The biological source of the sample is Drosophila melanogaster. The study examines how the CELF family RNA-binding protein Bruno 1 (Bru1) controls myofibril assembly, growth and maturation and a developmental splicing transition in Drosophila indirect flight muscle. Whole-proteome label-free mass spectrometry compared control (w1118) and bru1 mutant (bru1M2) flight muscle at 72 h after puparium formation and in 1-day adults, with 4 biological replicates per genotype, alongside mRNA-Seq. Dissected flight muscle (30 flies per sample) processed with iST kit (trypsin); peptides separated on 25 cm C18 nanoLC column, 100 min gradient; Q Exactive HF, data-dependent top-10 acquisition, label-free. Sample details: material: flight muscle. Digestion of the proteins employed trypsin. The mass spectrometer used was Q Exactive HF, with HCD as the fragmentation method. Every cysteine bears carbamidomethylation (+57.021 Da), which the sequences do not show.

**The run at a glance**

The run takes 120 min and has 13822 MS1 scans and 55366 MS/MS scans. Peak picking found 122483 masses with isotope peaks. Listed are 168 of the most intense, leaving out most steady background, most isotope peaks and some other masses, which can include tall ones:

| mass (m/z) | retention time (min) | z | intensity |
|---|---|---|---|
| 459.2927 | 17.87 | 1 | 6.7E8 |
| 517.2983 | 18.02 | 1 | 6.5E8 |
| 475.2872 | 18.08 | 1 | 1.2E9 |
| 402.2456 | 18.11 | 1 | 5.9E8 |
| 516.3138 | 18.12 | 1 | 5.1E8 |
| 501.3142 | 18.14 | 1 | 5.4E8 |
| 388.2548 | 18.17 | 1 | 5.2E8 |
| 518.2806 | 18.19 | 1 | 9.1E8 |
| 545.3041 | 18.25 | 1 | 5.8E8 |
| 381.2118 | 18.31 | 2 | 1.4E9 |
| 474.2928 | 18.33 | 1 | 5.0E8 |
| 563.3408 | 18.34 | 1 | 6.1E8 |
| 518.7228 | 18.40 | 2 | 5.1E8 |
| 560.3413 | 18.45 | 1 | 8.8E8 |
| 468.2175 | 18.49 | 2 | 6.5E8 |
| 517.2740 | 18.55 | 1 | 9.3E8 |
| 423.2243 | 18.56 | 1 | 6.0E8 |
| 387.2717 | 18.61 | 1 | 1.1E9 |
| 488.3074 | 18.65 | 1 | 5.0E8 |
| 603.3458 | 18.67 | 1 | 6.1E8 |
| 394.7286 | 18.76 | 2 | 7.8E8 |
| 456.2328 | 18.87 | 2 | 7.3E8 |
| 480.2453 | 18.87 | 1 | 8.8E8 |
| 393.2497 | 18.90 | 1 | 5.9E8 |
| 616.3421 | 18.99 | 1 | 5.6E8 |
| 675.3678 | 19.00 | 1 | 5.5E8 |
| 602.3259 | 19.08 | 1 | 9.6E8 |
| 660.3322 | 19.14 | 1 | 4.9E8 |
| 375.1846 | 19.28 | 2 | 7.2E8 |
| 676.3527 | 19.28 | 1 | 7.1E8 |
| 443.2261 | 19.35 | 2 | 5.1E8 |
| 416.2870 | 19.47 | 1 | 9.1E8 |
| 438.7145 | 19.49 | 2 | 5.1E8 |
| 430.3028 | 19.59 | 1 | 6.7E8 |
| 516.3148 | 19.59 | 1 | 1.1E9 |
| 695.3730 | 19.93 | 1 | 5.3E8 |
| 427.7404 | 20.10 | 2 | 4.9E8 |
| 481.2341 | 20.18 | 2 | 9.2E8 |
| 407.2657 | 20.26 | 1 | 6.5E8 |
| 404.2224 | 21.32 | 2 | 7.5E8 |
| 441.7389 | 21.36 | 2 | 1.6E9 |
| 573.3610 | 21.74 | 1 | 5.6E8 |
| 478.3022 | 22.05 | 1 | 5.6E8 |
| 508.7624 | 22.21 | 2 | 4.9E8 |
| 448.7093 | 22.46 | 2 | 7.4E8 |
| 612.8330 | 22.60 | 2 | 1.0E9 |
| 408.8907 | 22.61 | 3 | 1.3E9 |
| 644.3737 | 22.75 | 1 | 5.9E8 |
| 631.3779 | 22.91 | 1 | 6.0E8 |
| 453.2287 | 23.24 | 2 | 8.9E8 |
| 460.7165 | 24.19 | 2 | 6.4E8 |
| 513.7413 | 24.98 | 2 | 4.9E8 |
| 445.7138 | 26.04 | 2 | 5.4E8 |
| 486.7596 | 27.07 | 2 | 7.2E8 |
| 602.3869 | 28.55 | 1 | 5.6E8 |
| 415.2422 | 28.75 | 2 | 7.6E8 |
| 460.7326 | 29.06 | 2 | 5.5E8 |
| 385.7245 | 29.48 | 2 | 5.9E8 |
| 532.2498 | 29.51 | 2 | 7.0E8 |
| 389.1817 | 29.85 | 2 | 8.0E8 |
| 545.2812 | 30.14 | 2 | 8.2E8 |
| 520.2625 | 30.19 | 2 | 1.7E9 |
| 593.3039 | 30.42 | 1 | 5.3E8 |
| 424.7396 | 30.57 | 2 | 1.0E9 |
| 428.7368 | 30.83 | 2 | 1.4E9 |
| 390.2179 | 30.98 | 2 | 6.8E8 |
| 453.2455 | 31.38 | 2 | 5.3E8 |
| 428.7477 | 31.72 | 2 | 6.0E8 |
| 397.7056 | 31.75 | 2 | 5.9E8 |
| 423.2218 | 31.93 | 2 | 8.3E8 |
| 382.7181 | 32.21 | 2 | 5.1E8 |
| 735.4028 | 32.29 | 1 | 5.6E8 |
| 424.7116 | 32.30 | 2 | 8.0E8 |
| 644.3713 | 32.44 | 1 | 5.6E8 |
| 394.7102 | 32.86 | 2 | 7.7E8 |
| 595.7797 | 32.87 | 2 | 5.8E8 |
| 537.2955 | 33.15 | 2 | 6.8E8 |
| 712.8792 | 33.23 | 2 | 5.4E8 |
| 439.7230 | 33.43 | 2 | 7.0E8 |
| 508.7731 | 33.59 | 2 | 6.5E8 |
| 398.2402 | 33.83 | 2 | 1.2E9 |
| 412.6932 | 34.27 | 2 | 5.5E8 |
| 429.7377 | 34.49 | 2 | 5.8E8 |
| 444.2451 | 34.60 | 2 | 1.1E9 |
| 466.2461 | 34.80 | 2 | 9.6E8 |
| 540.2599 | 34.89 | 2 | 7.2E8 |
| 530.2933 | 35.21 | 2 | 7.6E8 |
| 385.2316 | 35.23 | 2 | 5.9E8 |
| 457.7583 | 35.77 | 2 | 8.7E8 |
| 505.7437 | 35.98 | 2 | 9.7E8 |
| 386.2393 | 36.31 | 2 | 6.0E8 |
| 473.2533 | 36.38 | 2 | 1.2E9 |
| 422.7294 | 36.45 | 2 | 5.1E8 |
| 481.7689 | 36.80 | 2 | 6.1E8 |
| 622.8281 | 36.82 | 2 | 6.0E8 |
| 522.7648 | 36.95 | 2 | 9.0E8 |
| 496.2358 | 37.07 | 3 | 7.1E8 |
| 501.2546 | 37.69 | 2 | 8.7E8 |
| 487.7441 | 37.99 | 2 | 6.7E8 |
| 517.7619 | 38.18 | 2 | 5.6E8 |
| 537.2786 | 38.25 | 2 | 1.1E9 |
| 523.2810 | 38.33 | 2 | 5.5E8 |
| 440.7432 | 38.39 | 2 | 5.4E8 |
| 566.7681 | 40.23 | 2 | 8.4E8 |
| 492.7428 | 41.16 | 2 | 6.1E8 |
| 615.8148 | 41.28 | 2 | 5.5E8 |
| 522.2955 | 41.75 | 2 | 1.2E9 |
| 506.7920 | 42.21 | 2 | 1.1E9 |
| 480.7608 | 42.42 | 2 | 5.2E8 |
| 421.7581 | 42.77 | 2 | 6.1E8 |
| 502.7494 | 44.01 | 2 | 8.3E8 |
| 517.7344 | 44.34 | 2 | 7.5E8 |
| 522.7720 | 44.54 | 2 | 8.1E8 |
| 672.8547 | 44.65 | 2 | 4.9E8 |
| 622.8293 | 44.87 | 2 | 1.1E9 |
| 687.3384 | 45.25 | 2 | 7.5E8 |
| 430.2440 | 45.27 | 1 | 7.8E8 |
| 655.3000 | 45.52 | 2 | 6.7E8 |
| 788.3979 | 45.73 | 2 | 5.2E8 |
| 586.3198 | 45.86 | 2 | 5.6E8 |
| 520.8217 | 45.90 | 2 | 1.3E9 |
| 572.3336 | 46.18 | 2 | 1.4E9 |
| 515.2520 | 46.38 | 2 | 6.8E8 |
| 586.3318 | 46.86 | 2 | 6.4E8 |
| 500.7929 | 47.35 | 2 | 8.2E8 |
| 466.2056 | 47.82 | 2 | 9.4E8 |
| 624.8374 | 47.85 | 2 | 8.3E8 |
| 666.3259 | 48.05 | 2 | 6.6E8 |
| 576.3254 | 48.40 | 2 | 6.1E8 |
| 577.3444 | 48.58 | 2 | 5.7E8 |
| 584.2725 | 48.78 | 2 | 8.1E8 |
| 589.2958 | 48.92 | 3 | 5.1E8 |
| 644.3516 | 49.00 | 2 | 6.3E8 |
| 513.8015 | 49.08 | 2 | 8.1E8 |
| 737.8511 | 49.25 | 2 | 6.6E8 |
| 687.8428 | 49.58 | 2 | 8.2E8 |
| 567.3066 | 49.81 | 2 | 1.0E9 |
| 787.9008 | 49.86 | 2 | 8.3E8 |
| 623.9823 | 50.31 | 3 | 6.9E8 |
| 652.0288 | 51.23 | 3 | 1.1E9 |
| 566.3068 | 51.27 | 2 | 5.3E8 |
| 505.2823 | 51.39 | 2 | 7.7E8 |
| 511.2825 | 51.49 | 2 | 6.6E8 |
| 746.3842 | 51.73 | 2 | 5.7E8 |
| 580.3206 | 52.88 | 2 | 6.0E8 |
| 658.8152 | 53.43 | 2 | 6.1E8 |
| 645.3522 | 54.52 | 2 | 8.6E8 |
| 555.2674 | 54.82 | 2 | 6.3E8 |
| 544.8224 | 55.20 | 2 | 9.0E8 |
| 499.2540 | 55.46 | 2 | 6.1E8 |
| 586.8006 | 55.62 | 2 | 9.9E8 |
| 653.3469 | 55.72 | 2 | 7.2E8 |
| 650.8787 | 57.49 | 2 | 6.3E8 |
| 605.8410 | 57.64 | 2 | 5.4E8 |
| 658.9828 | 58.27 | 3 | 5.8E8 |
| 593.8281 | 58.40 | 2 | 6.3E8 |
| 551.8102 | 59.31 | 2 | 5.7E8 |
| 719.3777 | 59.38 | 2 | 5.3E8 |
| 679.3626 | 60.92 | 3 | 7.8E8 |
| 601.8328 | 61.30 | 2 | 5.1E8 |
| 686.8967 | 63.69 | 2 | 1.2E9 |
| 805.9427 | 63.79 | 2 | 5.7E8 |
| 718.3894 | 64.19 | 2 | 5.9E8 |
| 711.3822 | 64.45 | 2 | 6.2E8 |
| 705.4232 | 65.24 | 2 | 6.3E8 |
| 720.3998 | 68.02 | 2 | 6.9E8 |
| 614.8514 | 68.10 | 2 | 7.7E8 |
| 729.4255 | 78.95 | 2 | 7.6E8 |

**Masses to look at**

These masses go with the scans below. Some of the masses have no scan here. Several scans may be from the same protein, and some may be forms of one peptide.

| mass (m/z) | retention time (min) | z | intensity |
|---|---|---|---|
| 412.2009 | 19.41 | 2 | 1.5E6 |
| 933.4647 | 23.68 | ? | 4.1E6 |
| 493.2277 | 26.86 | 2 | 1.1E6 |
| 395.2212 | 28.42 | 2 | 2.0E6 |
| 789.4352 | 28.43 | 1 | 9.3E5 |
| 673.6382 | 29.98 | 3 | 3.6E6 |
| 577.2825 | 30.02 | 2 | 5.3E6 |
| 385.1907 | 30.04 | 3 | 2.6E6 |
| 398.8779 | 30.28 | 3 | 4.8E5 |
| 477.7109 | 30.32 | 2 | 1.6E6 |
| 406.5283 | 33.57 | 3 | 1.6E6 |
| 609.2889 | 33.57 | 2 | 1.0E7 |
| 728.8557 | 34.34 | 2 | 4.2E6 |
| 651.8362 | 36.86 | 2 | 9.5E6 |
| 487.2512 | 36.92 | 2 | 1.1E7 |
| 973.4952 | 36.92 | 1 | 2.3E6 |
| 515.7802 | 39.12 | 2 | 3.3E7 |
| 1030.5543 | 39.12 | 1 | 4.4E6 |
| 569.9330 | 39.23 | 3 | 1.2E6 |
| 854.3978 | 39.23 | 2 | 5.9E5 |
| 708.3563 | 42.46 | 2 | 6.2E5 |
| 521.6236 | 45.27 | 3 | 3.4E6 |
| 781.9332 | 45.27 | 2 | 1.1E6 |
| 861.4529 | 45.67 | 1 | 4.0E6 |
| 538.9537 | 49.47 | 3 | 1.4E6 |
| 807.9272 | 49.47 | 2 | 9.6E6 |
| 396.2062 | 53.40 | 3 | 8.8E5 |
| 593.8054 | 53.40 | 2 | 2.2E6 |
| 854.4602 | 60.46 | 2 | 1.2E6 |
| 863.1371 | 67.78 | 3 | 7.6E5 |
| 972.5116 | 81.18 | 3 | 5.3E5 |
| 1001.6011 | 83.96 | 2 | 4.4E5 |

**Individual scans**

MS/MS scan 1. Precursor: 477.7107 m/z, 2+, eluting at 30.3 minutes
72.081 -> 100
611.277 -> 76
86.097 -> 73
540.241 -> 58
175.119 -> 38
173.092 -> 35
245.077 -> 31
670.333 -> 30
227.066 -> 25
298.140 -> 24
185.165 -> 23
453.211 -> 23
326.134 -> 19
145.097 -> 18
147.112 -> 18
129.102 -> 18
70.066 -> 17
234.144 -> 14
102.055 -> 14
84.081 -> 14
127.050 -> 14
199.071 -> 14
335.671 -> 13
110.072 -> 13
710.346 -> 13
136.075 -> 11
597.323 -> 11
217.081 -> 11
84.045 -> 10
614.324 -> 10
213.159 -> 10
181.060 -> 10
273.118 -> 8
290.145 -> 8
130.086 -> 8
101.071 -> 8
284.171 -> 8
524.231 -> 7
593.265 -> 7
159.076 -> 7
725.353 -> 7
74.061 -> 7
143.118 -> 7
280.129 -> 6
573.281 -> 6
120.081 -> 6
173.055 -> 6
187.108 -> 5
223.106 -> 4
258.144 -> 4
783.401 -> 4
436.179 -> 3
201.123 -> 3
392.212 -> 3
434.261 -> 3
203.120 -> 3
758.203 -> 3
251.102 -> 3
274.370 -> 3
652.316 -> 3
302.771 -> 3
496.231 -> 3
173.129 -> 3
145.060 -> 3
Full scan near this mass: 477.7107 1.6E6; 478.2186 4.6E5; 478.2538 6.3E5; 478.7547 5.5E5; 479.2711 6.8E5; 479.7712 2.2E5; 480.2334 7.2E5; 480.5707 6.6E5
Peak assignments:
- 175.119: y1+
- 290.145: y2+
- 453.211: y3+
- 540.241: y4+
- 611.277: y5+
- 710.346: y6+
- 245.077: b2+
- 273.118: y2-NH3+
- 436.179: y3-NH3+
- 593.265: y5-H2O+
- 227.066: b2-H2O+
- 326.134: b3-H2O+
- 102.055: a1+
- 217.081: a2+
- 159.076: internal AS
- 223.106: internal SY-CO
- 251.102: internal SY
- 258.144: internal VAS
- 72.081: immonium V
- 84.045: immonium E-H2O
- 136.075: immonium Y
Proposed peptide: EDVASYDR (prob. 99%)
Protein: Lamin-C (LamC, Q03427)

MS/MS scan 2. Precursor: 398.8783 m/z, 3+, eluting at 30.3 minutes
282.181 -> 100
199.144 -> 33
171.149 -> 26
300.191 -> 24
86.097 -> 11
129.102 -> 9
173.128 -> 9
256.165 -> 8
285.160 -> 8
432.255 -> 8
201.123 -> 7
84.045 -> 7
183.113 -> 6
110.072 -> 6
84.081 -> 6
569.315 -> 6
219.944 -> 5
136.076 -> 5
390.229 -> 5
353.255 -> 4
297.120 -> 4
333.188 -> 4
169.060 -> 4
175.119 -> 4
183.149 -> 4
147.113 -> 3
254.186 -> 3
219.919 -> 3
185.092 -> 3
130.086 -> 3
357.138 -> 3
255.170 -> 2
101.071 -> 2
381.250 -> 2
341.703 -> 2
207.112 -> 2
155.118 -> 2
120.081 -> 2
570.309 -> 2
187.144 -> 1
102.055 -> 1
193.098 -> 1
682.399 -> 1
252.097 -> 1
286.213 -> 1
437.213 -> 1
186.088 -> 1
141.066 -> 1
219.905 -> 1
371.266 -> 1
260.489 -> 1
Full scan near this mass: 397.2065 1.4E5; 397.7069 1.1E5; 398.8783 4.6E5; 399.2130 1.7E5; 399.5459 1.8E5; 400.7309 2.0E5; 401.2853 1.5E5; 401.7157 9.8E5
Peak assignments:
- 175.119: y1+
- 333.188: y3+
- 432.255: y4+
- 569.315: y5+
- 285.160: y5++
- 682.399: y6+
- 341.703: y6++
- 390.229: y7++
- 169.060: b2-H2O+
- 297.120: b3-H2O+
- 102.055: a1+
- 84.045: immonium E-H2O
- 86.097: immonium L/I
- 101.071: immonium Q
- 110.072: immonium H
Proposed peptide: EGQTPLHVASR (prob. 99%)
Protein: Ankyrin (Ank, Q24241)

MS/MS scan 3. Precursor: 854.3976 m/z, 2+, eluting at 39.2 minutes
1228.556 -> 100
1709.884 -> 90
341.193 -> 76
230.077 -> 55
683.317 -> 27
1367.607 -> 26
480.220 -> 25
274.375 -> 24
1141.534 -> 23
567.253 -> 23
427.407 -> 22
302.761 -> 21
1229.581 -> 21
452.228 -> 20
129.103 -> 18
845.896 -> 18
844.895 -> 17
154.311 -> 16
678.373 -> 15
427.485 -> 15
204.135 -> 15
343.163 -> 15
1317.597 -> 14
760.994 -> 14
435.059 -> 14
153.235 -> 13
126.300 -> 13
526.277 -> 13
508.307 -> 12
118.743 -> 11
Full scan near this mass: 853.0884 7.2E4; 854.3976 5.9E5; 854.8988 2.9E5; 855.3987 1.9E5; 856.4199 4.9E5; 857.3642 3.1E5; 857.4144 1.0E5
Peak assignments:
- 204.135: y2+
- 341.193: y3+
- 526.277: y5+
- 1141.534: y10+
- 1228.556: y11+
- 683.317: y12++
- 230.077: b2+
- 343.163: b3+
- 480.220: b4+
- 567.253: b5+
- 1367.607: b12+
- 129.103: y1-H2O+
- 452.228: a4+
- 845.896: parent-NH3++
Proposed peptide: DNLHSLNDCINAHGK (prob. 99%)
Protein: Ankyrin (Ank, Q24241)

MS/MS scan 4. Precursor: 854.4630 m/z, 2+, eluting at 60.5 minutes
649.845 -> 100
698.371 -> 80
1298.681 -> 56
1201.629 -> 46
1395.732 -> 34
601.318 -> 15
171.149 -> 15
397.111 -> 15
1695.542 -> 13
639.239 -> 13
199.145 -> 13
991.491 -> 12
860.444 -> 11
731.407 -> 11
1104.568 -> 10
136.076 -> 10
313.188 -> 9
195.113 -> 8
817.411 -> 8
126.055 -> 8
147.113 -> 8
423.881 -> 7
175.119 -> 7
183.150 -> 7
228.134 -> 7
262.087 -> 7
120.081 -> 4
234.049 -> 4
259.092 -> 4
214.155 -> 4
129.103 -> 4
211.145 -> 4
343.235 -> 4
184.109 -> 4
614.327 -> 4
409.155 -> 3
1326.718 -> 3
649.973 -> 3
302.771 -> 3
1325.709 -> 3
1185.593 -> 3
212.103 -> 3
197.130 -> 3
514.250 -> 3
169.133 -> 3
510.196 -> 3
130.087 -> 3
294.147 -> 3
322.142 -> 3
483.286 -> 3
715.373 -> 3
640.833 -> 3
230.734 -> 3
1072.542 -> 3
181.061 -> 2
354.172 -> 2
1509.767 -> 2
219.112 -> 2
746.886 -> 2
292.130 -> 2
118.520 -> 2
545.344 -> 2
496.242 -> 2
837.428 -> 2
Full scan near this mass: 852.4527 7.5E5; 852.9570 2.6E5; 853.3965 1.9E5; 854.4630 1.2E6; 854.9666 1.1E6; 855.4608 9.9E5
Peak assignments:
- 175.119: y1+
- 545.344: y5+
- 731.407: y7+
- 860.444: y8+
- 991.491: y9+
- 1104.568: y10+
- 1201.629: y11+
- 601.318: y11++
- 1298.681: y12+
- 649.845: y12++
- 1395.732: y13+
- 698.371: y13++
- 1509.767: y14+
- 199.145: b2+
- 313.188: b3+
- 640.833: y12-H2O++
- 746.886: y14-NH3++
- 171.149: a2+
- 183.150: internal PL-CO
- 184.109: internal NP-CO
- 195.113: internal PP
- 211.145: internal PL
- 212.103: internal NP
Proposed peptide: VVNPPPLMEGEALVSR (prob. 99%)
Protein: Ankyrin (Ank, Q24241)

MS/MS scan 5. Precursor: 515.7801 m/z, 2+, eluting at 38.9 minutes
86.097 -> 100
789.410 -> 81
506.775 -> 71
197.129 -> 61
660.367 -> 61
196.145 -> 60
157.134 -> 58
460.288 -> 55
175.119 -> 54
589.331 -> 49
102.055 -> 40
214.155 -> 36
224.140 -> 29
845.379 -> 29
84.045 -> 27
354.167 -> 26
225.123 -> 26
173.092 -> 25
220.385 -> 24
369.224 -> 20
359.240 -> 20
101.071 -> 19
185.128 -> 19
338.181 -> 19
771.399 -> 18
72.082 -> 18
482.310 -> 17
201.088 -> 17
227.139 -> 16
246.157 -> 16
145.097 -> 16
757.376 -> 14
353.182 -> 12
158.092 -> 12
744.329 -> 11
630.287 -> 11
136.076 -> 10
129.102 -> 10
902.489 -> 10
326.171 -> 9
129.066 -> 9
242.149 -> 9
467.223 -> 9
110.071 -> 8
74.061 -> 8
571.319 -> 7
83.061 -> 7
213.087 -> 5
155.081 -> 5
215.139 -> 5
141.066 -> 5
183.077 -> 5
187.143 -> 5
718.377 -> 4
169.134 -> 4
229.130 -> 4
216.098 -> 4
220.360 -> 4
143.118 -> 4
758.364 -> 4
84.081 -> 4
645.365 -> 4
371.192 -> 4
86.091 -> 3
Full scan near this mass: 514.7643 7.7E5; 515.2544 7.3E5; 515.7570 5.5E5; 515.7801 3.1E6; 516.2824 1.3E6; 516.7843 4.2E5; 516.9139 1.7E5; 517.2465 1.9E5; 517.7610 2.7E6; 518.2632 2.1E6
Peak assignments:
- 175.119: y1+
- 246.157: y2+
- 359.240: y3+
- 460.288: y4+
- 589.331: y5+
- 660.367: y6+
- 789.410: y7+
- 902.489: y8+
- 242.149: b2+
- 371.192: b3+
- 158.092: y1-NH3+
- 229.130: y2-NH3+
- 571.319: y5-H2O+
- 771.399: y7-H2O+
- 224.140: b2-H2O+
- 225.123: b2-NH3+
- 353.182: b3-H2O+
- 354.167: b3-NH3+
- 101.071: a1+
- 214.155: a2+
- 506.775: parent-H2O++
- 157.134: internal LA-CO
- 173.092: internal EA-CO
- 183.077: internal EA-H2O
- 185.128: internal LA
- 187.143: internal TL-CO
- 197.129: internal TL-H2O
- 201.088: internal EA
- 215.139: internal TL
- 74.061: immonium T
- 84.045: immonium E-H2O
- 86.097: immonium L/I
- 102.055: immonium E
Proposed peptide: QLEAETLAR (prob. 99%)
Protein: Lamin-C (LamC, Q03427)

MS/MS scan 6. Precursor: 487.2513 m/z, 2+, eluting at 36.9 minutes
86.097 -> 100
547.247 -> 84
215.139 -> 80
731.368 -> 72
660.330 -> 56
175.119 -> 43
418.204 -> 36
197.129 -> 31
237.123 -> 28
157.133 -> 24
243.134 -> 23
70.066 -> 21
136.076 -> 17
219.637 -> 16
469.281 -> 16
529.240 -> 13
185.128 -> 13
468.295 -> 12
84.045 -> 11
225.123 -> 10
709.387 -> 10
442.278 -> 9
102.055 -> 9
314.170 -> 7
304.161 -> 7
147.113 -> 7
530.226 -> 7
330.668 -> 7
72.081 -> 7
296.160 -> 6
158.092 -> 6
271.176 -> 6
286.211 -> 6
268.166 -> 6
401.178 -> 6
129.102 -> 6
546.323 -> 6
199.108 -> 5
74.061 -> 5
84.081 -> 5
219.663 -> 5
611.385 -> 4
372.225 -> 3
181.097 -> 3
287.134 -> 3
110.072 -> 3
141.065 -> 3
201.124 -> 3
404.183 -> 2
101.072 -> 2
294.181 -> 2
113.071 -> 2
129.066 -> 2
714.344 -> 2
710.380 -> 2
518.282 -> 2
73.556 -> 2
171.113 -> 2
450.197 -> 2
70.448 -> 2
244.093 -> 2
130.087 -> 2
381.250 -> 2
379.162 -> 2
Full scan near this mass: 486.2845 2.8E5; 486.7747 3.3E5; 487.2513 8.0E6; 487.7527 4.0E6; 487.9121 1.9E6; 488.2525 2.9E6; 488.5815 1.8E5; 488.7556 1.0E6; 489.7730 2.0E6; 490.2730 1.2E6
Peak assignments:
- 175.119: y1+
- 304.161: y2+
- 418.204: y3+
- 547.247: y4+
- 660.330: y5+
- 330.668: y5++
- 731.368: y6+
- 243.134: b2+
- 314.170: b3+
- 158.092: y1-NH3+
- 287.134: y2-NH3+
- 401.178: y3-NH3+
- 529.240: y4-H2O+
- 714.344: y6-NH3+
- 225.123: b2-H2O+
- 296.160: b3-H2O+
- 102.055: a1+
- 215.139: a2+
- 157.133: internal LA-CO
- 185.128: internal LA
- 244.093: internal EN
- 84.045: immonium E-H2O
- 86.097: immonium L/I
Proposed peptide: ELALENER (prob. 99%)
Protein: Lamin-C (LamC, Q03427)

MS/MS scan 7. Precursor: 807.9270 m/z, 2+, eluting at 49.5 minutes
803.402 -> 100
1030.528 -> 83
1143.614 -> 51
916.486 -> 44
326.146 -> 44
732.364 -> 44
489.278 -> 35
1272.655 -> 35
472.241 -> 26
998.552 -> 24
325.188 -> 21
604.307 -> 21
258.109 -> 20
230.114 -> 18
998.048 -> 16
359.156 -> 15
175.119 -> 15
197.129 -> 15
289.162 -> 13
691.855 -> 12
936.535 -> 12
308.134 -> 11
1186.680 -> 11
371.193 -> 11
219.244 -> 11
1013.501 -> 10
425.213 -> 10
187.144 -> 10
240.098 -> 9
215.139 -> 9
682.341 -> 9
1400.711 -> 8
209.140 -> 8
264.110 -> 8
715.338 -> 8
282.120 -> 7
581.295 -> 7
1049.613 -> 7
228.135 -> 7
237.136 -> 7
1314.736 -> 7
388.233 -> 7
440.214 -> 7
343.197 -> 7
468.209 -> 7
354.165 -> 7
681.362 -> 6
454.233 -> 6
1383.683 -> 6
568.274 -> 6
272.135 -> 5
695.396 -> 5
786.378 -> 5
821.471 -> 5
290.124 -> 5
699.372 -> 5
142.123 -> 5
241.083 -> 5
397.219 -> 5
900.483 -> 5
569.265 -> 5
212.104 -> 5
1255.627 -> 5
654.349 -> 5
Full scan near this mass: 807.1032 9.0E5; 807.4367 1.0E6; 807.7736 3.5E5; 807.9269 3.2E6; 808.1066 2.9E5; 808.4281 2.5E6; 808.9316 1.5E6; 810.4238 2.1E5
Peak assignments:
- 175.119: y1+
- 289.162: y2+
- 388.233: y3+
- 489.278: y4+
- 604.307: y5+
- 732.364: y6+
- 803.402: y7+
- 916.486: y8+
- 1030.528: y9+
- 1143.614: y10+
- 1272.655: y11+
- 1400.711: y12+
- 215.139: b2+
- 343.197: b3+
- 472.241: b4+
- 699.372: b6+
- 272.135: y2-NH3+
- 715.338: y6-NH3+
- 786.378: y7-NH3+
- 1013.501: y9-NH3+
- 1255.627: y11-NH3+
- 1383.683: y12-NH3+
- 691.855: y12-H2O++
- 197.129: b2-H2O+
- 325.188: b3-H2O+
- 454.233: b4-H2O+
- 681.362: b6-H2O+
- 682.341: b6-NH3+
- 187.144: a2+
- 212.104: internal TQ-H2O
- 228.135: internal LN
- 230.114: internal TQ
- 240.098: internal QE-H2O
- 258.109: internal QE
- 359.156: internal TQE
- 371.193: internal QEL
Proposed peptide: LTQELNLAQDTVNR (prob. 99%)
Protein: Lamin-C (LamC, Q03427)

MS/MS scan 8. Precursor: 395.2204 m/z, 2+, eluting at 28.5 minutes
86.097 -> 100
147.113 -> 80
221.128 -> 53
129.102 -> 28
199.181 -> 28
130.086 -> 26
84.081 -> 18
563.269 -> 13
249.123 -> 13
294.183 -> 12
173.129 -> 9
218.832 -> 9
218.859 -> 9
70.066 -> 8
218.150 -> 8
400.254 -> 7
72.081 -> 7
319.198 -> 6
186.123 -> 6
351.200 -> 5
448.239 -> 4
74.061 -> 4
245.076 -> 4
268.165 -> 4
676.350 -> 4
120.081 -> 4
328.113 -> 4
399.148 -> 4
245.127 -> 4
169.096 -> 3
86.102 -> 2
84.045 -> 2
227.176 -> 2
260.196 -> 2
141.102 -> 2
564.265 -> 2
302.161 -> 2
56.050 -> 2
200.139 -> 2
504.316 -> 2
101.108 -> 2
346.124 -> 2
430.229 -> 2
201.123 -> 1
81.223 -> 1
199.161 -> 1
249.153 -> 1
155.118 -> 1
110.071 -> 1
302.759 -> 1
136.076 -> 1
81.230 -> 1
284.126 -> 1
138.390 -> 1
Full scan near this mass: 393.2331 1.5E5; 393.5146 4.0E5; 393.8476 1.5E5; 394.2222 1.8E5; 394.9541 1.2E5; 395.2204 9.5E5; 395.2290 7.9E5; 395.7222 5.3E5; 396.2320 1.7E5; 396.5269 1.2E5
Peak assignments:
- 147.113: y1+
- 218.150: y2+
- 319.198: y3+
- 448.239: y4+
- 563.269: y5+
- 676.350: y6+
- 227.176: b2+
- 129.102: y1-H2O+
- 130.086: y1-NH3+
- 200.139: y2-H2O+
- 201.123: y2-NH3+
- 430.229: y4-H2O+
- 199.181: a2+
- 245.076: internal DE
- 328.113: internal DET-H2O
- 346.124: internal DET
- 74.061: immonium T
- 84.045: immonium E-H2O
- 84.081: immonium K-NH3
- 86.097: immonium L/I
- 101.108: immonium K
Proposed peptide: LLDETAK (prob. 99%)
Protein: Lamin-C (LamC, Q03427)

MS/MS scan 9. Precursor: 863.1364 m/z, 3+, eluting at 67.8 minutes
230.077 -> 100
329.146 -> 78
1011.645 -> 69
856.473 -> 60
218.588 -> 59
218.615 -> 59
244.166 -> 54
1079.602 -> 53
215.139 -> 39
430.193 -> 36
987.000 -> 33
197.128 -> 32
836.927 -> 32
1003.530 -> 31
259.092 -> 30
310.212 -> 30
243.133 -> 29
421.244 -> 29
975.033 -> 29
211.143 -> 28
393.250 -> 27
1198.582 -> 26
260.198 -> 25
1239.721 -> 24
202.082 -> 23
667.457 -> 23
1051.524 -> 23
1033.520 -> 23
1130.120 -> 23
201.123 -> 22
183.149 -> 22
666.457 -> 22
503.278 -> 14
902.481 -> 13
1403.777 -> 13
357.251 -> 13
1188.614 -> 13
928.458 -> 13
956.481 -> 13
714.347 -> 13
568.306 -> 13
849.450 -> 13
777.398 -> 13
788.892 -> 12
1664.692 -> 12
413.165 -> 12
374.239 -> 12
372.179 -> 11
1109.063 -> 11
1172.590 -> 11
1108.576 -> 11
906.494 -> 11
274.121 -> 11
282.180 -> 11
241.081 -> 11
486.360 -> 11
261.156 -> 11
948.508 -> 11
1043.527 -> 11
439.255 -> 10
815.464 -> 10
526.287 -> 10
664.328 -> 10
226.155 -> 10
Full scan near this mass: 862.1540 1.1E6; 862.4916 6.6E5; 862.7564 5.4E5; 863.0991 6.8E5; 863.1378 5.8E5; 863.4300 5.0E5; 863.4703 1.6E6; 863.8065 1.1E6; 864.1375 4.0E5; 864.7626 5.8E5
Peak assignments:
- 260.198: y2+
- 486.360: y4+
- 1011.645: y9+
- 1239.721: y11+
- 856.473: y15++
- 1079.602: y19++
- 1130.120: y20++
- 230.077: b2+
- 329.146: b3+
- 430.193: b4+
- 777.398: b7+
- 788.892: b14++
- 987.000: b18++
- 1051.524: b19++
- 413.165: b4-NH3+
- 928.458: b17-H2O++
- 202.082: a2+
- 526.287: internal PSIVE
Proposed peptide: NDVTPLHVATHYNNPSIVELLLK (prob. 90%)
Protein: Ankyrin (Ank, Q24241)

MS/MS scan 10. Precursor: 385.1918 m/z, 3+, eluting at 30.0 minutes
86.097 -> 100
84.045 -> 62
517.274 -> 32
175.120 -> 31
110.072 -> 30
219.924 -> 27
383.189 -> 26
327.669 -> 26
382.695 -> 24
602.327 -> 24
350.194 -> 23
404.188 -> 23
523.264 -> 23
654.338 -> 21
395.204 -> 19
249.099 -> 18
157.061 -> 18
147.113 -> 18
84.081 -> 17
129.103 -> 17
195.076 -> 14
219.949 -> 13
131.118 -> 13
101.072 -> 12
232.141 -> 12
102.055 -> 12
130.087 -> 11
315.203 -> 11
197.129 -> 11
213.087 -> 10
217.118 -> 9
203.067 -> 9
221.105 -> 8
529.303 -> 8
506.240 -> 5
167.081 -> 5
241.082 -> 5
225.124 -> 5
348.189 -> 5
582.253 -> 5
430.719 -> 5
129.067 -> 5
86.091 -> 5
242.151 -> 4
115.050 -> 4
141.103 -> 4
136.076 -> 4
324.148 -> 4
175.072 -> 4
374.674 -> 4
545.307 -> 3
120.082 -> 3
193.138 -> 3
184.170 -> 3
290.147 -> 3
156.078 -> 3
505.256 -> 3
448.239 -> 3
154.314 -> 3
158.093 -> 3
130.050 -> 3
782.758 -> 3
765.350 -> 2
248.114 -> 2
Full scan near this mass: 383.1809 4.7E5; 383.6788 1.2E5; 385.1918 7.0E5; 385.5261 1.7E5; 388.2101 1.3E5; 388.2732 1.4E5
Peak assignments:
- 175.120: y1+
- 290.147: y2+
- 404.188: y3+
- 517.274: y4+
- 654.338: y5+
- 327.669: y5++
- 448.239: y7++
- 158.093: y1-NH3+
- 765.350: y6-NH3+
- 382.695: y6-H2O++
- 383.189: y6-NH3++
- 241.082: b2-H2O+
- 102.055: a1+
- 242.151: internal LQ
- 84.045: immonium E-H2O
- 86.097: immonium L/I
- 101.072: immonium Q
- 110.072: immonium H
Proposed peptide: EELQHLNDR (prob. 99%)
Protein: Lamin-C (LamC, Q03427)

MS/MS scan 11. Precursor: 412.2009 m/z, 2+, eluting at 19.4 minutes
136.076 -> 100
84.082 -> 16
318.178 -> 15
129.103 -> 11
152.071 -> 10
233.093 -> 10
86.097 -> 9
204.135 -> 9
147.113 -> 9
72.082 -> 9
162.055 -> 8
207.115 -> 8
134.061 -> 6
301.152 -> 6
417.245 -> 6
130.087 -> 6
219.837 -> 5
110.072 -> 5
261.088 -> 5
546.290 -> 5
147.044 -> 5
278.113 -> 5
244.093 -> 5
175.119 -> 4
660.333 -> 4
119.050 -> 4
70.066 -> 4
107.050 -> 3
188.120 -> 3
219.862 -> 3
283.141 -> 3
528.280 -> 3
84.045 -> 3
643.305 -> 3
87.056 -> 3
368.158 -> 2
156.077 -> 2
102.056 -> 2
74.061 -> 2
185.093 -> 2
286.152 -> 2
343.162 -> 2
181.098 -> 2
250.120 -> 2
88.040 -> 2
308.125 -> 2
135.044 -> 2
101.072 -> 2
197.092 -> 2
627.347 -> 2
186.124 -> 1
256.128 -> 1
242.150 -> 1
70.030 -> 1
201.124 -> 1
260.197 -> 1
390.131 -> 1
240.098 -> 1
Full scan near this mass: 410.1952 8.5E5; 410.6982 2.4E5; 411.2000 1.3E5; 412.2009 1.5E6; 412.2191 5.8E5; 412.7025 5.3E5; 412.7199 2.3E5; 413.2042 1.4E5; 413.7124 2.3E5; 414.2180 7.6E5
Peak assignments:
- 147.113: y1+
- 204.135: y2+
- 318.178: y3+
- 417.245: y4+
- 546.290: y5+
- 660.333: y6+
- 278.113: b2+
- 129.103: y1-H2O+
- 130.087: y1-NH3+
- 186.124: y2-H2O+
- 301.152: y3-NH3+
- 528.280: y5-H2O+
- 643.305: y6-NH3+
- 261.088: b2-NH3+
- 390.131: b3-NH3+
- 250.120: a2+
- 244.093: internal NE
- 343.162: internal NEV
- 72.082: immonium V
- 84.045: immonium E-H2O
- 84.082: immonium K-NH3
- 87.056: immonium N
- 102.056: immonium E
- 136.076: immonium Y
Proposed peptide: YNEVNGK (prob. 99%)
Protein: Lamin-C (LamC, Q03427)

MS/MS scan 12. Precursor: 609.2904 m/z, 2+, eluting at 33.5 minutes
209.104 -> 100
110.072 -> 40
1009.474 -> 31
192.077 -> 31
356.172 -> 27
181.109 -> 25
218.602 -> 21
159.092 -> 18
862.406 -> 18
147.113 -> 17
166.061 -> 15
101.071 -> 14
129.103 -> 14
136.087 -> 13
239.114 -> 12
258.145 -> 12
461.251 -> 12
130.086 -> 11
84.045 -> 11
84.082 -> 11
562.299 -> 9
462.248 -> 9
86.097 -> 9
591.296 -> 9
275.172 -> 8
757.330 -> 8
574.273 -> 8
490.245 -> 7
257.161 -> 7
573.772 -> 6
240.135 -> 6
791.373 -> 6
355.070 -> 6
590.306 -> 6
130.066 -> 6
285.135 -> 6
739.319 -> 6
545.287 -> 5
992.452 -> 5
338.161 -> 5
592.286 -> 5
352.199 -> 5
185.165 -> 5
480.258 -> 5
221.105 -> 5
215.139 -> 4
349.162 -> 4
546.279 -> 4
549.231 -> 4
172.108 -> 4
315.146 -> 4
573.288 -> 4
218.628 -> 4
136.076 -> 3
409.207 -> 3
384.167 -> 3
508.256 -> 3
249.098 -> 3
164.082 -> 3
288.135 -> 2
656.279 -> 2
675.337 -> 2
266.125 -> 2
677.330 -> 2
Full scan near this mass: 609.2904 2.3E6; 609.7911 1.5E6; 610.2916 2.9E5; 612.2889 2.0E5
Peak assignments:
- 147.113: y1+
- 275.172: y2+
- 461.251: y3+
- 562.299: y4+
- 677.330: y5+
- 791.373: y6+
- 862.406: y7+
- 1009.474: y8+
- 573.772: y9++
- 209.104: b2+
- 356.172: b3+
- 656.279: b6+
- 757.330: b7+
- 129.103: y1-H2O+
- 130.086: y1-NH3+
- 257.161: y2-H2O+
- 258.145: y2-NH3+
- 992.452: y8-NH3+
- 338.161: b3-H2O+
- 739.319: b7-H2O+
- 181.109: a2+
- 285.135: internal HF
- 288.135: internal TW
- 315.146: internal WQ
- 84.045: immonium Q-NH3
- 84.082: immonium K-NH3
- 101.071: immonium Q
- 110.072: immonium H
- 159.092: immonium W
- 574.273: y9++ iso1
Proposed peptide: AHFANDTWQK (prob. 99%)
Protein: Synaptic plasticity regulator PANTS (Dmel\CG15908, Q4QPU3)

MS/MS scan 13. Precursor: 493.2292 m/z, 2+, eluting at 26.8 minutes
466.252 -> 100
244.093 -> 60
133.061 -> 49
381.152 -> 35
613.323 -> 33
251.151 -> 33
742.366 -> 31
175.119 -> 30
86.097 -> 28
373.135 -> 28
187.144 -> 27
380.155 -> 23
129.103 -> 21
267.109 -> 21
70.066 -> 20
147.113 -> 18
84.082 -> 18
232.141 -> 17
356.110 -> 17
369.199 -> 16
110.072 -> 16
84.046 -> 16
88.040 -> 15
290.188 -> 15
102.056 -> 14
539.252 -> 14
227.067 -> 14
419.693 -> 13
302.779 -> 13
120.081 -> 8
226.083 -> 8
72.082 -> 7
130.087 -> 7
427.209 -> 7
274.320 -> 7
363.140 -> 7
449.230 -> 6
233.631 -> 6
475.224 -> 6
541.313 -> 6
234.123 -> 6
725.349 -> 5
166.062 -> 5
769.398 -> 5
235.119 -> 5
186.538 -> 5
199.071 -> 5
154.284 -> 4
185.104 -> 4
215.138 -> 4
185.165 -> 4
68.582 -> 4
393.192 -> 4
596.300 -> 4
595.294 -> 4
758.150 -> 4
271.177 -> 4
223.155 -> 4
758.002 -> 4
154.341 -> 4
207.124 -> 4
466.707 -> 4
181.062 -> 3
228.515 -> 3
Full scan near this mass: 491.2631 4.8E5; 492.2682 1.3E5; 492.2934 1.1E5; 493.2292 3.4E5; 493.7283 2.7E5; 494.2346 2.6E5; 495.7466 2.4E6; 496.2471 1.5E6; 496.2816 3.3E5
Peak assignments:
- 175.119: y1+
- 232.141: y2+
- 369.199: y3+
- 466.252: y4+
- 233.631: y4++
- 613.323: y5+
- 742.366: y6+
- 244.093: b2+
- 373.135: b3+
- 449.230: y4-NH3+
- 596.300: y5-NH3+
- 226.083: b2-H2O+
- 227.067: b2-NH3+
- 356.110: b3-NH3+
- 88.040: a1+
- 207.124: internal PH-CO
- 235.119: internal PH
- 70.066: immonium P
- 84.046: immonium E-H2O
- 102.056: immonium E
- 110.072: immonium H
- 120.081: immonium F
Proposed peptide: DQEFPHGR (prob. 99%)
Protein: Ankyrin (Ank, Q24241)

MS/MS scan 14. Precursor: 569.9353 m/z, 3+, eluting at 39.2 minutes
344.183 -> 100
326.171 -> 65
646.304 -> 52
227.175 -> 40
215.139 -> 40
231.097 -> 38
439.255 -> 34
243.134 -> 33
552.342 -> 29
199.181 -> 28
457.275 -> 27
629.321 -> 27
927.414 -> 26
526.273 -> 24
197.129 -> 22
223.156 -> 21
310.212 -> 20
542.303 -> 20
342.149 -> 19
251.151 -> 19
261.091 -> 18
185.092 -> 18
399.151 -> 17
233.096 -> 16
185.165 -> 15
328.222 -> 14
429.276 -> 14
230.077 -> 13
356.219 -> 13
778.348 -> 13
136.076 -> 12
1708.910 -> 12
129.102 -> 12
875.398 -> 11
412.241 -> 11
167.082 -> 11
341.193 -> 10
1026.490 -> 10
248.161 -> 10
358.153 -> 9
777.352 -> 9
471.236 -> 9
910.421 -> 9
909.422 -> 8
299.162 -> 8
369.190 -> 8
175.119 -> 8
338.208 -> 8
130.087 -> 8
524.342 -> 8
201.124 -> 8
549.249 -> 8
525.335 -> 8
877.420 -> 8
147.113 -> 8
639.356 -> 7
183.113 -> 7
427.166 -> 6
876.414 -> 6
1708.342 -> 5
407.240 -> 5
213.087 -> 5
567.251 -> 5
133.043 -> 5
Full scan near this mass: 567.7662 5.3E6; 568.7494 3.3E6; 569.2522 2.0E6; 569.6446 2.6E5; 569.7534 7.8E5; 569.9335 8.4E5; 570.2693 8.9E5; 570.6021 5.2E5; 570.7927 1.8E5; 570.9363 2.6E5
Same neutral mass as scan 3, at another charge and at about the same time. Shared peaks include scan 3's b2+, b5+, y3+ and y5+.
Peak assignments:
- 147.113: y1+
- 341.193: y3+
- 526.273: y5+
- 639.356: y6+
- 230.077: b2+
- 567.251: b5+
- 129.102: y1-H2O+
- 130.087: y1-NH3+
- 777.352: b7-NH3+
- 133.043: immonium C(cam)
Proposed peptide: DNLHSLNDCINAHGK (prob. 90%)
Protein: Ankyrin (Ank, Q24241)

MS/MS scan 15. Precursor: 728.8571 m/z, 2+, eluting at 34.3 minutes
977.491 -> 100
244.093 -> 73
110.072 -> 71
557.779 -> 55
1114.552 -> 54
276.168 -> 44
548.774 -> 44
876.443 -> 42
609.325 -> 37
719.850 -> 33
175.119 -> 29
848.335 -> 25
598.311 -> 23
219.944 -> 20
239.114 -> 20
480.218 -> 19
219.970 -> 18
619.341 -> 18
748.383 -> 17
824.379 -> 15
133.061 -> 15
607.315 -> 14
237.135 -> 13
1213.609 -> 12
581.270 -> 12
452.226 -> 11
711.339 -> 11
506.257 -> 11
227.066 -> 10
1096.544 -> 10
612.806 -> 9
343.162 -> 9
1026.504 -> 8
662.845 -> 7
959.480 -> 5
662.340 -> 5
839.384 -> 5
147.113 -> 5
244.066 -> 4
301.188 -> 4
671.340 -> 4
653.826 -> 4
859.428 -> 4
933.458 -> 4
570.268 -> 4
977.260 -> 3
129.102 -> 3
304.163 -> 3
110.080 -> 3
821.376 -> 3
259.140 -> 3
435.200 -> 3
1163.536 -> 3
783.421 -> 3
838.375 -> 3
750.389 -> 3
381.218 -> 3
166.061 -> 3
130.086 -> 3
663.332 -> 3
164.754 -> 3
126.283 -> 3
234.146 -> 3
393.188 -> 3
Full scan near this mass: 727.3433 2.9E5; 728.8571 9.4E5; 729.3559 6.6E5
Peak assignments:
- 175.119: y1+
- 276.168: y2+
- 506.257: y4+
- 619.341: y5+
- 748.383: y6+
- 876.443: y7+
- 977.491: y8+
- 1114.552: y9+
- 557.779: y9++
- 1213.609: y10+
- 607.315: y10++
- 671.340: y11++
- 244.093: b2+
- 343.162: b3+
- 480.218: b4+
- 581.270: b5+
- 838.375: b7+
- 259.140: y2-NH3+
- 959.480: y8-H2O+
- 1096.544: y9-H2O+
- 548.774: y9-H2O++
- 598.311: y10-H2O++
- 662.340: y11-H2O++
- 227.066: b2-NH3+
- 1163.536: b10-H2O+
- 452.226: a4+
- 719.850: parent-H2O++
- 237.135: internal VH
- 239.114: internal HT
- 110.072: immonium H
- 662.845: y11-H2O++ iso1
Proposed peptide: DQVHTQELTETR (prob. 99%)
Protein: Lamin-C (LamC, Q03427)

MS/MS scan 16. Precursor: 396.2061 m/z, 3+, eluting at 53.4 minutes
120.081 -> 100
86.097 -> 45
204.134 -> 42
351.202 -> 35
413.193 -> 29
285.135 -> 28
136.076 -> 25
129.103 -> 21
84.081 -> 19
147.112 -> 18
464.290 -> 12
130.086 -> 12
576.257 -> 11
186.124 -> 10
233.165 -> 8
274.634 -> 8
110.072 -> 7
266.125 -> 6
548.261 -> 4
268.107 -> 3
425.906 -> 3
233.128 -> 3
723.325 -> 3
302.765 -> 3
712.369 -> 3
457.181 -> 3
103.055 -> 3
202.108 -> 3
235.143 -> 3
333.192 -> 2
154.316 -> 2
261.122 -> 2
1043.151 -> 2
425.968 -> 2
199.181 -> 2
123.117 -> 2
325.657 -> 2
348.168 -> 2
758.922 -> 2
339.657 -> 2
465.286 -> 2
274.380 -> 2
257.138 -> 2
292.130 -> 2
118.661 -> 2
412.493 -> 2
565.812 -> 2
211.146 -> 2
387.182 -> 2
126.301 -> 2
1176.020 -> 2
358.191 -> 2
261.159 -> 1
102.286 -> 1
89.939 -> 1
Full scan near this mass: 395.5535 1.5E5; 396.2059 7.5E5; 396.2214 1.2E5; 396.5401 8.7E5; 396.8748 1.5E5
Peak assignments:
- 147.112: y1+
- 204.134: y2+
- 351.202: y3+
- 464.290: y4+
- 285.135: b2+
- 413.193: b3+
- 576.257: b4+
- 723.325: b5+
- 129.103: y1-H2O+
- 130.086: y1-NH3+
- 186.124: y2-H2O+
- 333.192: y3-H2O+
- 257.138: a2+
- 548.261: a4+
- 233.165: internal FI-CO
- 261.159: internal FI
- 266.125: internal HQ
- 292.130: internal QY
- 84.081: immonium K-NH3
- 86.097: immonium L/I
- 110.072: immonium H
- 120.081: immonium F
- 136.076: immonium Y
Proposed peptide: FHQYFIFGK (prob. 99%)
Protein: Synaptic plasticity regulator PANTS (Dmel\CG15908, Q4QPU3)

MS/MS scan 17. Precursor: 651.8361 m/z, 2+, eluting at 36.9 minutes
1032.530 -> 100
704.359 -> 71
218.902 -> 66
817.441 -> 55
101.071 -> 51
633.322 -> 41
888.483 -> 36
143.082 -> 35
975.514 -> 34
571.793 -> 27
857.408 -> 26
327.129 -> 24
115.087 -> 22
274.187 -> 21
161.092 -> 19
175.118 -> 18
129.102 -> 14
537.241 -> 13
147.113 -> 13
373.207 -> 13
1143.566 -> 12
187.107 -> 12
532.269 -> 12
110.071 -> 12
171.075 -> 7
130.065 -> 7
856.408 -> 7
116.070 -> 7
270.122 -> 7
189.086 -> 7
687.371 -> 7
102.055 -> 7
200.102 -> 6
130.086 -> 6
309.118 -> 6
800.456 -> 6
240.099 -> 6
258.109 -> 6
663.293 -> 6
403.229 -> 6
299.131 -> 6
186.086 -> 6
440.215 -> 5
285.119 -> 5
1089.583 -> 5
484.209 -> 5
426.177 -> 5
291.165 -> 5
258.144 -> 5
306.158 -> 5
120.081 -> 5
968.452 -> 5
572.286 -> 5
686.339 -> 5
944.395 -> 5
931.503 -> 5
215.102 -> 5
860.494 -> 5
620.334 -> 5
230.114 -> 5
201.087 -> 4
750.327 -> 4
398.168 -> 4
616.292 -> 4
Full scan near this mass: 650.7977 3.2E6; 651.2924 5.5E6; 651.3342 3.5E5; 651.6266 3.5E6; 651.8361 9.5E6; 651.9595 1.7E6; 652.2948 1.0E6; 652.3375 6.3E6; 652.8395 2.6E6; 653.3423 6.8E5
Peak assignments:
- 175.118: y1+
- 274.187: y2+
- 403.229: y3+
- 532.269: y4+
- 633.322: y5+
- 704.359: y6+
- 817.441: y7+
- 888.483: y8+
- 975.514: y9+
- 1032.530: y10+
- 143.082: b2+
- 616.292: y5-NH3+
- 686.339: y6-H2O+
- 1143.566: y11-NH3+
- 571.793: y11-H2O++
- 572.286: y11-NH3++
- 398.168: b5-NH3+
- 115.087: a2+
- 186.086: internal QG
- 200.102: internal AQ
- 101.071: immonium Q
- 102.055: immonium E
Proposed peptide: AAQGSALATEEVR (prob. 99%)
Protein: Lamin-C (LamC, Q03427)

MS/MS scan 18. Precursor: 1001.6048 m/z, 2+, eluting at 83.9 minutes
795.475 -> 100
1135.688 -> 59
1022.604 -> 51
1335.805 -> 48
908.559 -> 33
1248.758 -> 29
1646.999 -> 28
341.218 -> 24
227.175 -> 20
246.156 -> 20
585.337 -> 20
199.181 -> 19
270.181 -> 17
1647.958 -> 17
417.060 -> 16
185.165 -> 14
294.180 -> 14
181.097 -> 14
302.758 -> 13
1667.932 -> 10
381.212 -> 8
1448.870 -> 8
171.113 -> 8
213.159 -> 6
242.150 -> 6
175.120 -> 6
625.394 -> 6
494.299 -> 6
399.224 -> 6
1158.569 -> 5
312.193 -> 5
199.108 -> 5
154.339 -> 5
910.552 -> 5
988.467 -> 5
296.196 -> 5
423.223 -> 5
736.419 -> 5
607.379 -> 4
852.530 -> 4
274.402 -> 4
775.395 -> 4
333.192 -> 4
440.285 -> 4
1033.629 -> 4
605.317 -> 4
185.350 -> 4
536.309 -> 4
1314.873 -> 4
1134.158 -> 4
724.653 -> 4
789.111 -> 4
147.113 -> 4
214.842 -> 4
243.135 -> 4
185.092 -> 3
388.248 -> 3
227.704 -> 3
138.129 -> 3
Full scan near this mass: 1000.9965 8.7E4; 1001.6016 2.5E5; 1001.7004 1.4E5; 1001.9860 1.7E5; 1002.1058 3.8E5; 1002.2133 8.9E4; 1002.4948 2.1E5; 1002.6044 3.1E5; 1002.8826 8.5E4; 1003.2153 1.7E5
Peak assignments:
- 175.120: y1+
- 246.156: y2+
- 585.337: y5+
- 795.475: y7+
- 908.559: y8+
- 1022.604: y9+
- 1135.688: y10+
- 1335.805: y12+
- 1646.999: y15+
- 227.175: b2+
- 536.309: b5-H2O+
- 736.419: b7-H2O+
- 199.181: a2+
- 171.113: internal PT-CO
- 181.097: internal PT-H2O
- 199.108: internal PT
- 243.135: internal LE
- 294.180: internal PTL-H2O
- 312.193: internal PTL
- 341.218: internal ILN
- 399.224: internal PTLS
- 625.394: internal PTLSIL
Proposed peptide: ILEPTLSILNLPLPIEAR (prob. 99%)
Protein: Uninflatable, isoform C (uif, E1JHA6)

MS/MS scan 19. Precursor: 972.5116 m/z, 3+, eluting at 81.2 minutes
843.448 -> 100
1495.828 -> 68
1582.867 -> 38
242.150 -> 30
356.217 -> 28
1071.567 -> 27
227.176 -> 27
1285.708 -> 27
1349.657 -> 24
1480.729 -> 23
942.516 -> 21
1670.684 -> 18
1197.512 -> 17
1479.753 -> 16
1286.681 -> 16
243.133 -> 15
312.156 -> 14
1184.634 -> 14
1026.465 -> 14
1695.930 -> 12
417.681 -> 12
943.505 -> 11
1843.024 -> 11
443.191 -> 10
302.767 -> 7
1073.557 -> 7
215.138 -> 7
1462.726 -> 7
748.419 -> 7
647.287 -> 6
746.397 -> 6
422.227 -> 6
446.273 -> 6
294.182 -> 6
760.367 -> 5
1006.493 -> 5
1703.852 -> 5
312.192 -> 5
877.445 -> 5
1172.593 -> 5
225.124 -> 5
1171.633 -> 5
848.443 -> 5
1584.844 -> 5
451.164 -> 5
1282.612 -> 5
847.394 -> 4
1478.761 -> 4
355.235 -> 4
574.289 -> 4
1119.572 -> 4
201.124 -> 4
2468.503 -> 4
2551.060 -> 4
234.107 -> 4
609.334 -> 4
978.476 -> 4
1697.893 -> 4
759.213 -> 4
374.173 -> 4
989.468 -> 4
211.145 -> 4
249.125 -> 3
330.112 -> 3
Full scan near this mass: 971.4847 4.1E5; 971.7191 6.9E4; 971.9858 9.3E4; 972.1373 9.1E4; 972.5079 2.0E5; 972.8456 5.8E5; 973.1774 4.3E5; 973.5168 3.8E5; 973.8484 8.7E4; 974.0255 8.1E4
Peak assignments:
- 446.273: y4+
- 609.334: y5+
- 746.397: y6+
- 843.448: y7+
- 422.227: y7++
- 942.516: y8+
- 1071.567: y9+
- 1184.634: y10+
- 1285.708: y11+
- 1495.828: y13+
- 748.419: y13++
- 1582.867: y14+
- 1695.930: y15+
- 1843.024: y16+
- 1073.557: y19++
- 1171.633: y21++
- 227.176: b2+
- 356.217: b3+
- 574.289: b5+
- 201.124: internal LS
- 211.145: internal PI
- 215.138: internal IT
- 225.124: internal LE-H2O
- 243.133: internal LE
- 294.182: internal PIT-H2O
- 312.156: internal PVD
- 312.192: internal PIT
- 374.173: internal LEM
- 451.164: internal DGMF
- 647.287: internal PVDGMF
Proposed peptide: ILEMSPVDGMFLSPITLEVPHYGTLR (prob. 99%)
Protein: Ankyrin (Ank, Q24241)

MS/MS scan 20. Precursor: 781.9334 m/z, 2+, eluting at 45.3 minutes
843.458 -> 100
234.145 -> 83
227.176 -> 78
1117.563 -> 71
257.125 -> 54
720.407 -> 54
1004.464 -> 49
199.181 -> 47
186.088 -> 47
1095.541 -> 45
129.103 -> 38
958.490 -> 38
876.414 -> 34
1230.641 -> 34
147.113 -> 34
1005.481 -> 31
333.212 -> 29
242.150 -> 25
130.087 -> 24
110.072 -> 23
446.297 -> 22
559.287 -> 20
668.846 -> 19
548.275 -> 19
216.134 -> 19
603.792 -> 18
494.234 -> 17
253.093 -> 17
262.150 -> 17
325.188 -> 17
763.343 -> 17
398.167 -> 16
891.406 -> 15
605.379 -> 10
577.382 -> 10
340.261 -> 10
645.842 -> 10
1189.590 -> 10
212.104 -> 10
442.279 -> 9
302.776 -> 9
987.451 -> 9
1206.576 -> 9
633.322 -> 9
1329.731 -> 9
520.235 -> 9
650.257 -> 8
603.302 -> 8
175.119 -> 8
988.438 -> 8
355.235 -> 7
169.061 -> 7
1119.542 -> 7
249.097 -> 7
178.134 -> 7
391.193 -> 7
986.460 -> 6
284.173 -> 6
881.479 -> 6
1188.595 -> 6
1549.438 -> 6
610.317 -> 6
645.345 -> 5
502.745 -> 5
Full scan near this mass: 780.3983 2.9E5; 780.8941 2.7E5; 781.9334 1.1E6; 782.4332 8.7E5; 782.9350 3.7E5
Peak assignments:
- 147.113: y1+
- 234.145: y2+
- 333.212: y3+
- 446.297: y4+
- 843.458: y8+
- 958.490: y9+
- 1095.541: y10+
- 548.275: y10++
- 668.846: y12++
- 227.176: b2+
- 340.261: b3+
- 605.379: b5+
- 720.407: b6+
- 1117.563: b10+
- 559.287: b10++
- 1230.641: b11+
- 1329.731: b12+
- 129.103: y1-H2O+
- 130.087: y1-NH3+
- 216.134: y2-H2O+
- 1206.576: y11-NH3+
- 603.302: y11-H2O++
- 603.792: y11-NH3++
- 199.181: a2+
- 577.382: a5+
- 186.088: internal NA
- 212.104: internal PN
- 242.150: internal LQ
- 253.093: internal HD
- 355.235: internal LLQ
- 398.167: internal DPNA
- 494.234: internal LQHD
- 610.317: internal PNADIV
- 110.072: immonium H
Proposed peptide: LLLQHDPNADIVSK (prob. 99%)
Protein: Ankyrin (Ank, Q24241)

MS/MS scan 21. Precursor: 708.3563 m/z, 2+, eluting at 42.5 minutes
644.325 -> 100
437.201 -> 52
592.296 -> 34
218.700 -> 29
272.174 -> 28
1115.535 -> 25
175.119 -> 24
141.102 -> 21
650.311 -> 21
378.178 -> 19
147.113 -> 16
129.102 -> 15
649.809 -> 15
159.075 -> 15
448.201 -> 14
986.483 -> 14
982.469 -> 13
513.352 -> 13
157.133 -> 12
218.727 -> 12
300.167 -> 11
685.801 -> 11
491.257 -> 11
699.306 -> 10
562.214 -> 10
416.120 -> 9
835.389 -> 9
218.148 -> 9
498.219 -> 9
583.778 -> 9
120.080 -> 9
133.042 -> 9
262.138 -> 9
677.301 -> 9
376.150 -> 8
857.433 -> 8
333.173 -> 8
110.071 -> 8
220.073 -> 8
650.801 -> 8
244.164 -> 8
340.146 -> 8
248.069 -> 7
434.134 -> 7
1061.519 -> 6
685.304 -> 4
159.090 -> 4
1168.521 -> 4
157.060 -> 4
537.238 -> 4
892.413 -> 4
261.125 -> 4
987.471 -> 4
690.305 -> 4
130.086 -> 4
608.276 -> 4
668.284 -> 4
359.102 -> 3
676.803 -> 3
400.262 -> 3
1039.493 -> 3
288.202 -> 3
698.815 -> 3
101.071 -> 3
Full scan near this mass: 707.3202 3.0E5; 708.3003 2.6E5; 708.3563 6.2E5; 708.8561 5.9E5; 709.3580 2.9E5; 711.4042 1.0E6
Peak assignments:
- 175.119: y1+
- 272.174: y2+
- 400.262: y3+
- 513.352: y4+
- 857.433: y7+
- 986.483: y8+
- 1115.535: y9+
- 300.167: b2+
- 159.090: immonium W
Proposed peptide: LWEENDDLKPR isolated at M+1 (prob. 99%)
Protein: Lamin-C (LamC, Q03427)

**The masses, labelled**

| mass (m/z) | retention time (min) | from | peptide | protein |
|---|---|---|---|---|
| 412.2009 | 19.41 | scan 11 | YNEVNGK | LamC |
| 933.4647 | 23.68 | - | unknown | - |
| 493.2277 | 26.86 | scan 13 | DQEFPHGR | Ank |
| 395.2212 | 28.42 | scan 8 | LLDETAK | LamC |
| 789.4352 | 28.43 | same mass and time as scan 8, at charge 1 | LLDETAK | LamC |
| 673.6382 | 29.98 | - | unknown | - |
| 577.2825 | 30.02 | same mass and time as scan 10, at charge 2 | EELQHLNDR | LamC |
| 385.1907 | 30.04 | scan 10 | EELQHLNDR | LamC |
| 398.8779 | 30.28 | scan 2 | EGQTPLHVASR | Ank |
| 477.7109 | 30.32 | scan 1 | EDVASYDR | LamC |
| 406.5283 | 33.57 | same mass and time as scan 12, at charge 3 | AHFANDTWQK | Synaptic plasticity regulator PANTS (Q4QPU3) |
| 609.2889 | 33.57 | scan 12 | AHFANDTWQK | Synaptic plasticity regulator PANTS (Q4QPU3) |
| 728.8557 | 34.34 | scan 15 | DQVHTQELTETR | LamC |
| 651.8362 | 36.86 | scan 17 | AAQGSALATEEVR | LamC |
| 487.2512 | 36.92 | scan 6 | ELALENER | LamC |
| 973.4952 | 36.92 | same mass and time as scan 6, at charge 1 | ELALENER | LamC |
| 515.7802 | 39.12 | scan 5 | QLEAETLAR | LamC |
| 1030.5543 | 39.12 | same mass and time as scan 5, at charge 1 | QLEAETLAR | LamC |
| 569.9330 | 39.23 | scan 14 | DNLHSLNDCINAHGK | Ank |
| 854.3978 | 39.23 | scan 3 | DNLHSLNDCINAHGK | Ank |
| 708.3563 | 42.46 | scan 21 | LWEENDDLKPR isolated at M+1 | LamC |
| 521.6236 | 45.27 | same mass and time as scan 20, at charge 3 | LLLQHDPNADIVSK | Ank |
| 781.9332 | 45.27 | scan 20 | LLLQHDPNADIVSK | Ank |
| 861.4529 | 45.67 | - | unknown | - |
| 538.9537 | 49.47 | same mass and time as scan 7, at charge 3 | LTQELNLAQDTVNR | LamC |
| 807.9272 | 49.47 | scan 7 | LTQELNLAQDTVNR | LamC |
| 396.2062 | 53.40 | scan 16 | FHQYFIFGK | Synaptic plasticity regulator PANTS (Q4QPU3) |
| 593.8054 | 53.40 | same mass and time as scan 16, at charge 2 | FHQYFIFGK | Synaptic plasticity regulator PANTS (Q4QPU3) |
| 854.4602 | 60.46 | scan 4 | VVNPPPLMEGEALVSR | Ank |
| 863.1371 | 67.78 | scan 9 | NDVTPLHVATHYNNPSIVELLLK | Ank |
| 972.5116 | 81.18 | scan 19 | ILEMSPVDGMFLSPITLEVPHYGTLR | Ank |
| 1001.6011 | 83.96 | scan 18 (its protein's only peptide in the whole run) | ILEPTLSILNLPLPIEAR | uif (rests on one peptide) |

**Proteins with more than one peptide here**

- Scans 1, 5, 6, 7, 8, 10, 11, 15, 17 and 21: 10 peptides of Lamin-C (LamC, Q03427). These scans cover residues 48-56, 74-87, 106-112, 124-134, 156-162, 179-186, 197-205, 223-234, 296-308 and 573-580 of its 621 residues.
- Scans 2, 3, 4, 9, 13, 14, 19 and 20: 7 peptides of Ankyrin (Ank, Q24241). These scans cover residues 219-232, 496-506, 595-617, 978-1019, 1345-1352 and 1390-1404 of its 1549 residues.
- Scans 12 and 16: 2 peptides of Synaptic plasticity regulator PANTS (Dmel\CG15908, Q4QPU3). These scans cover residues 45-53 and 98-107 of its 156 residues.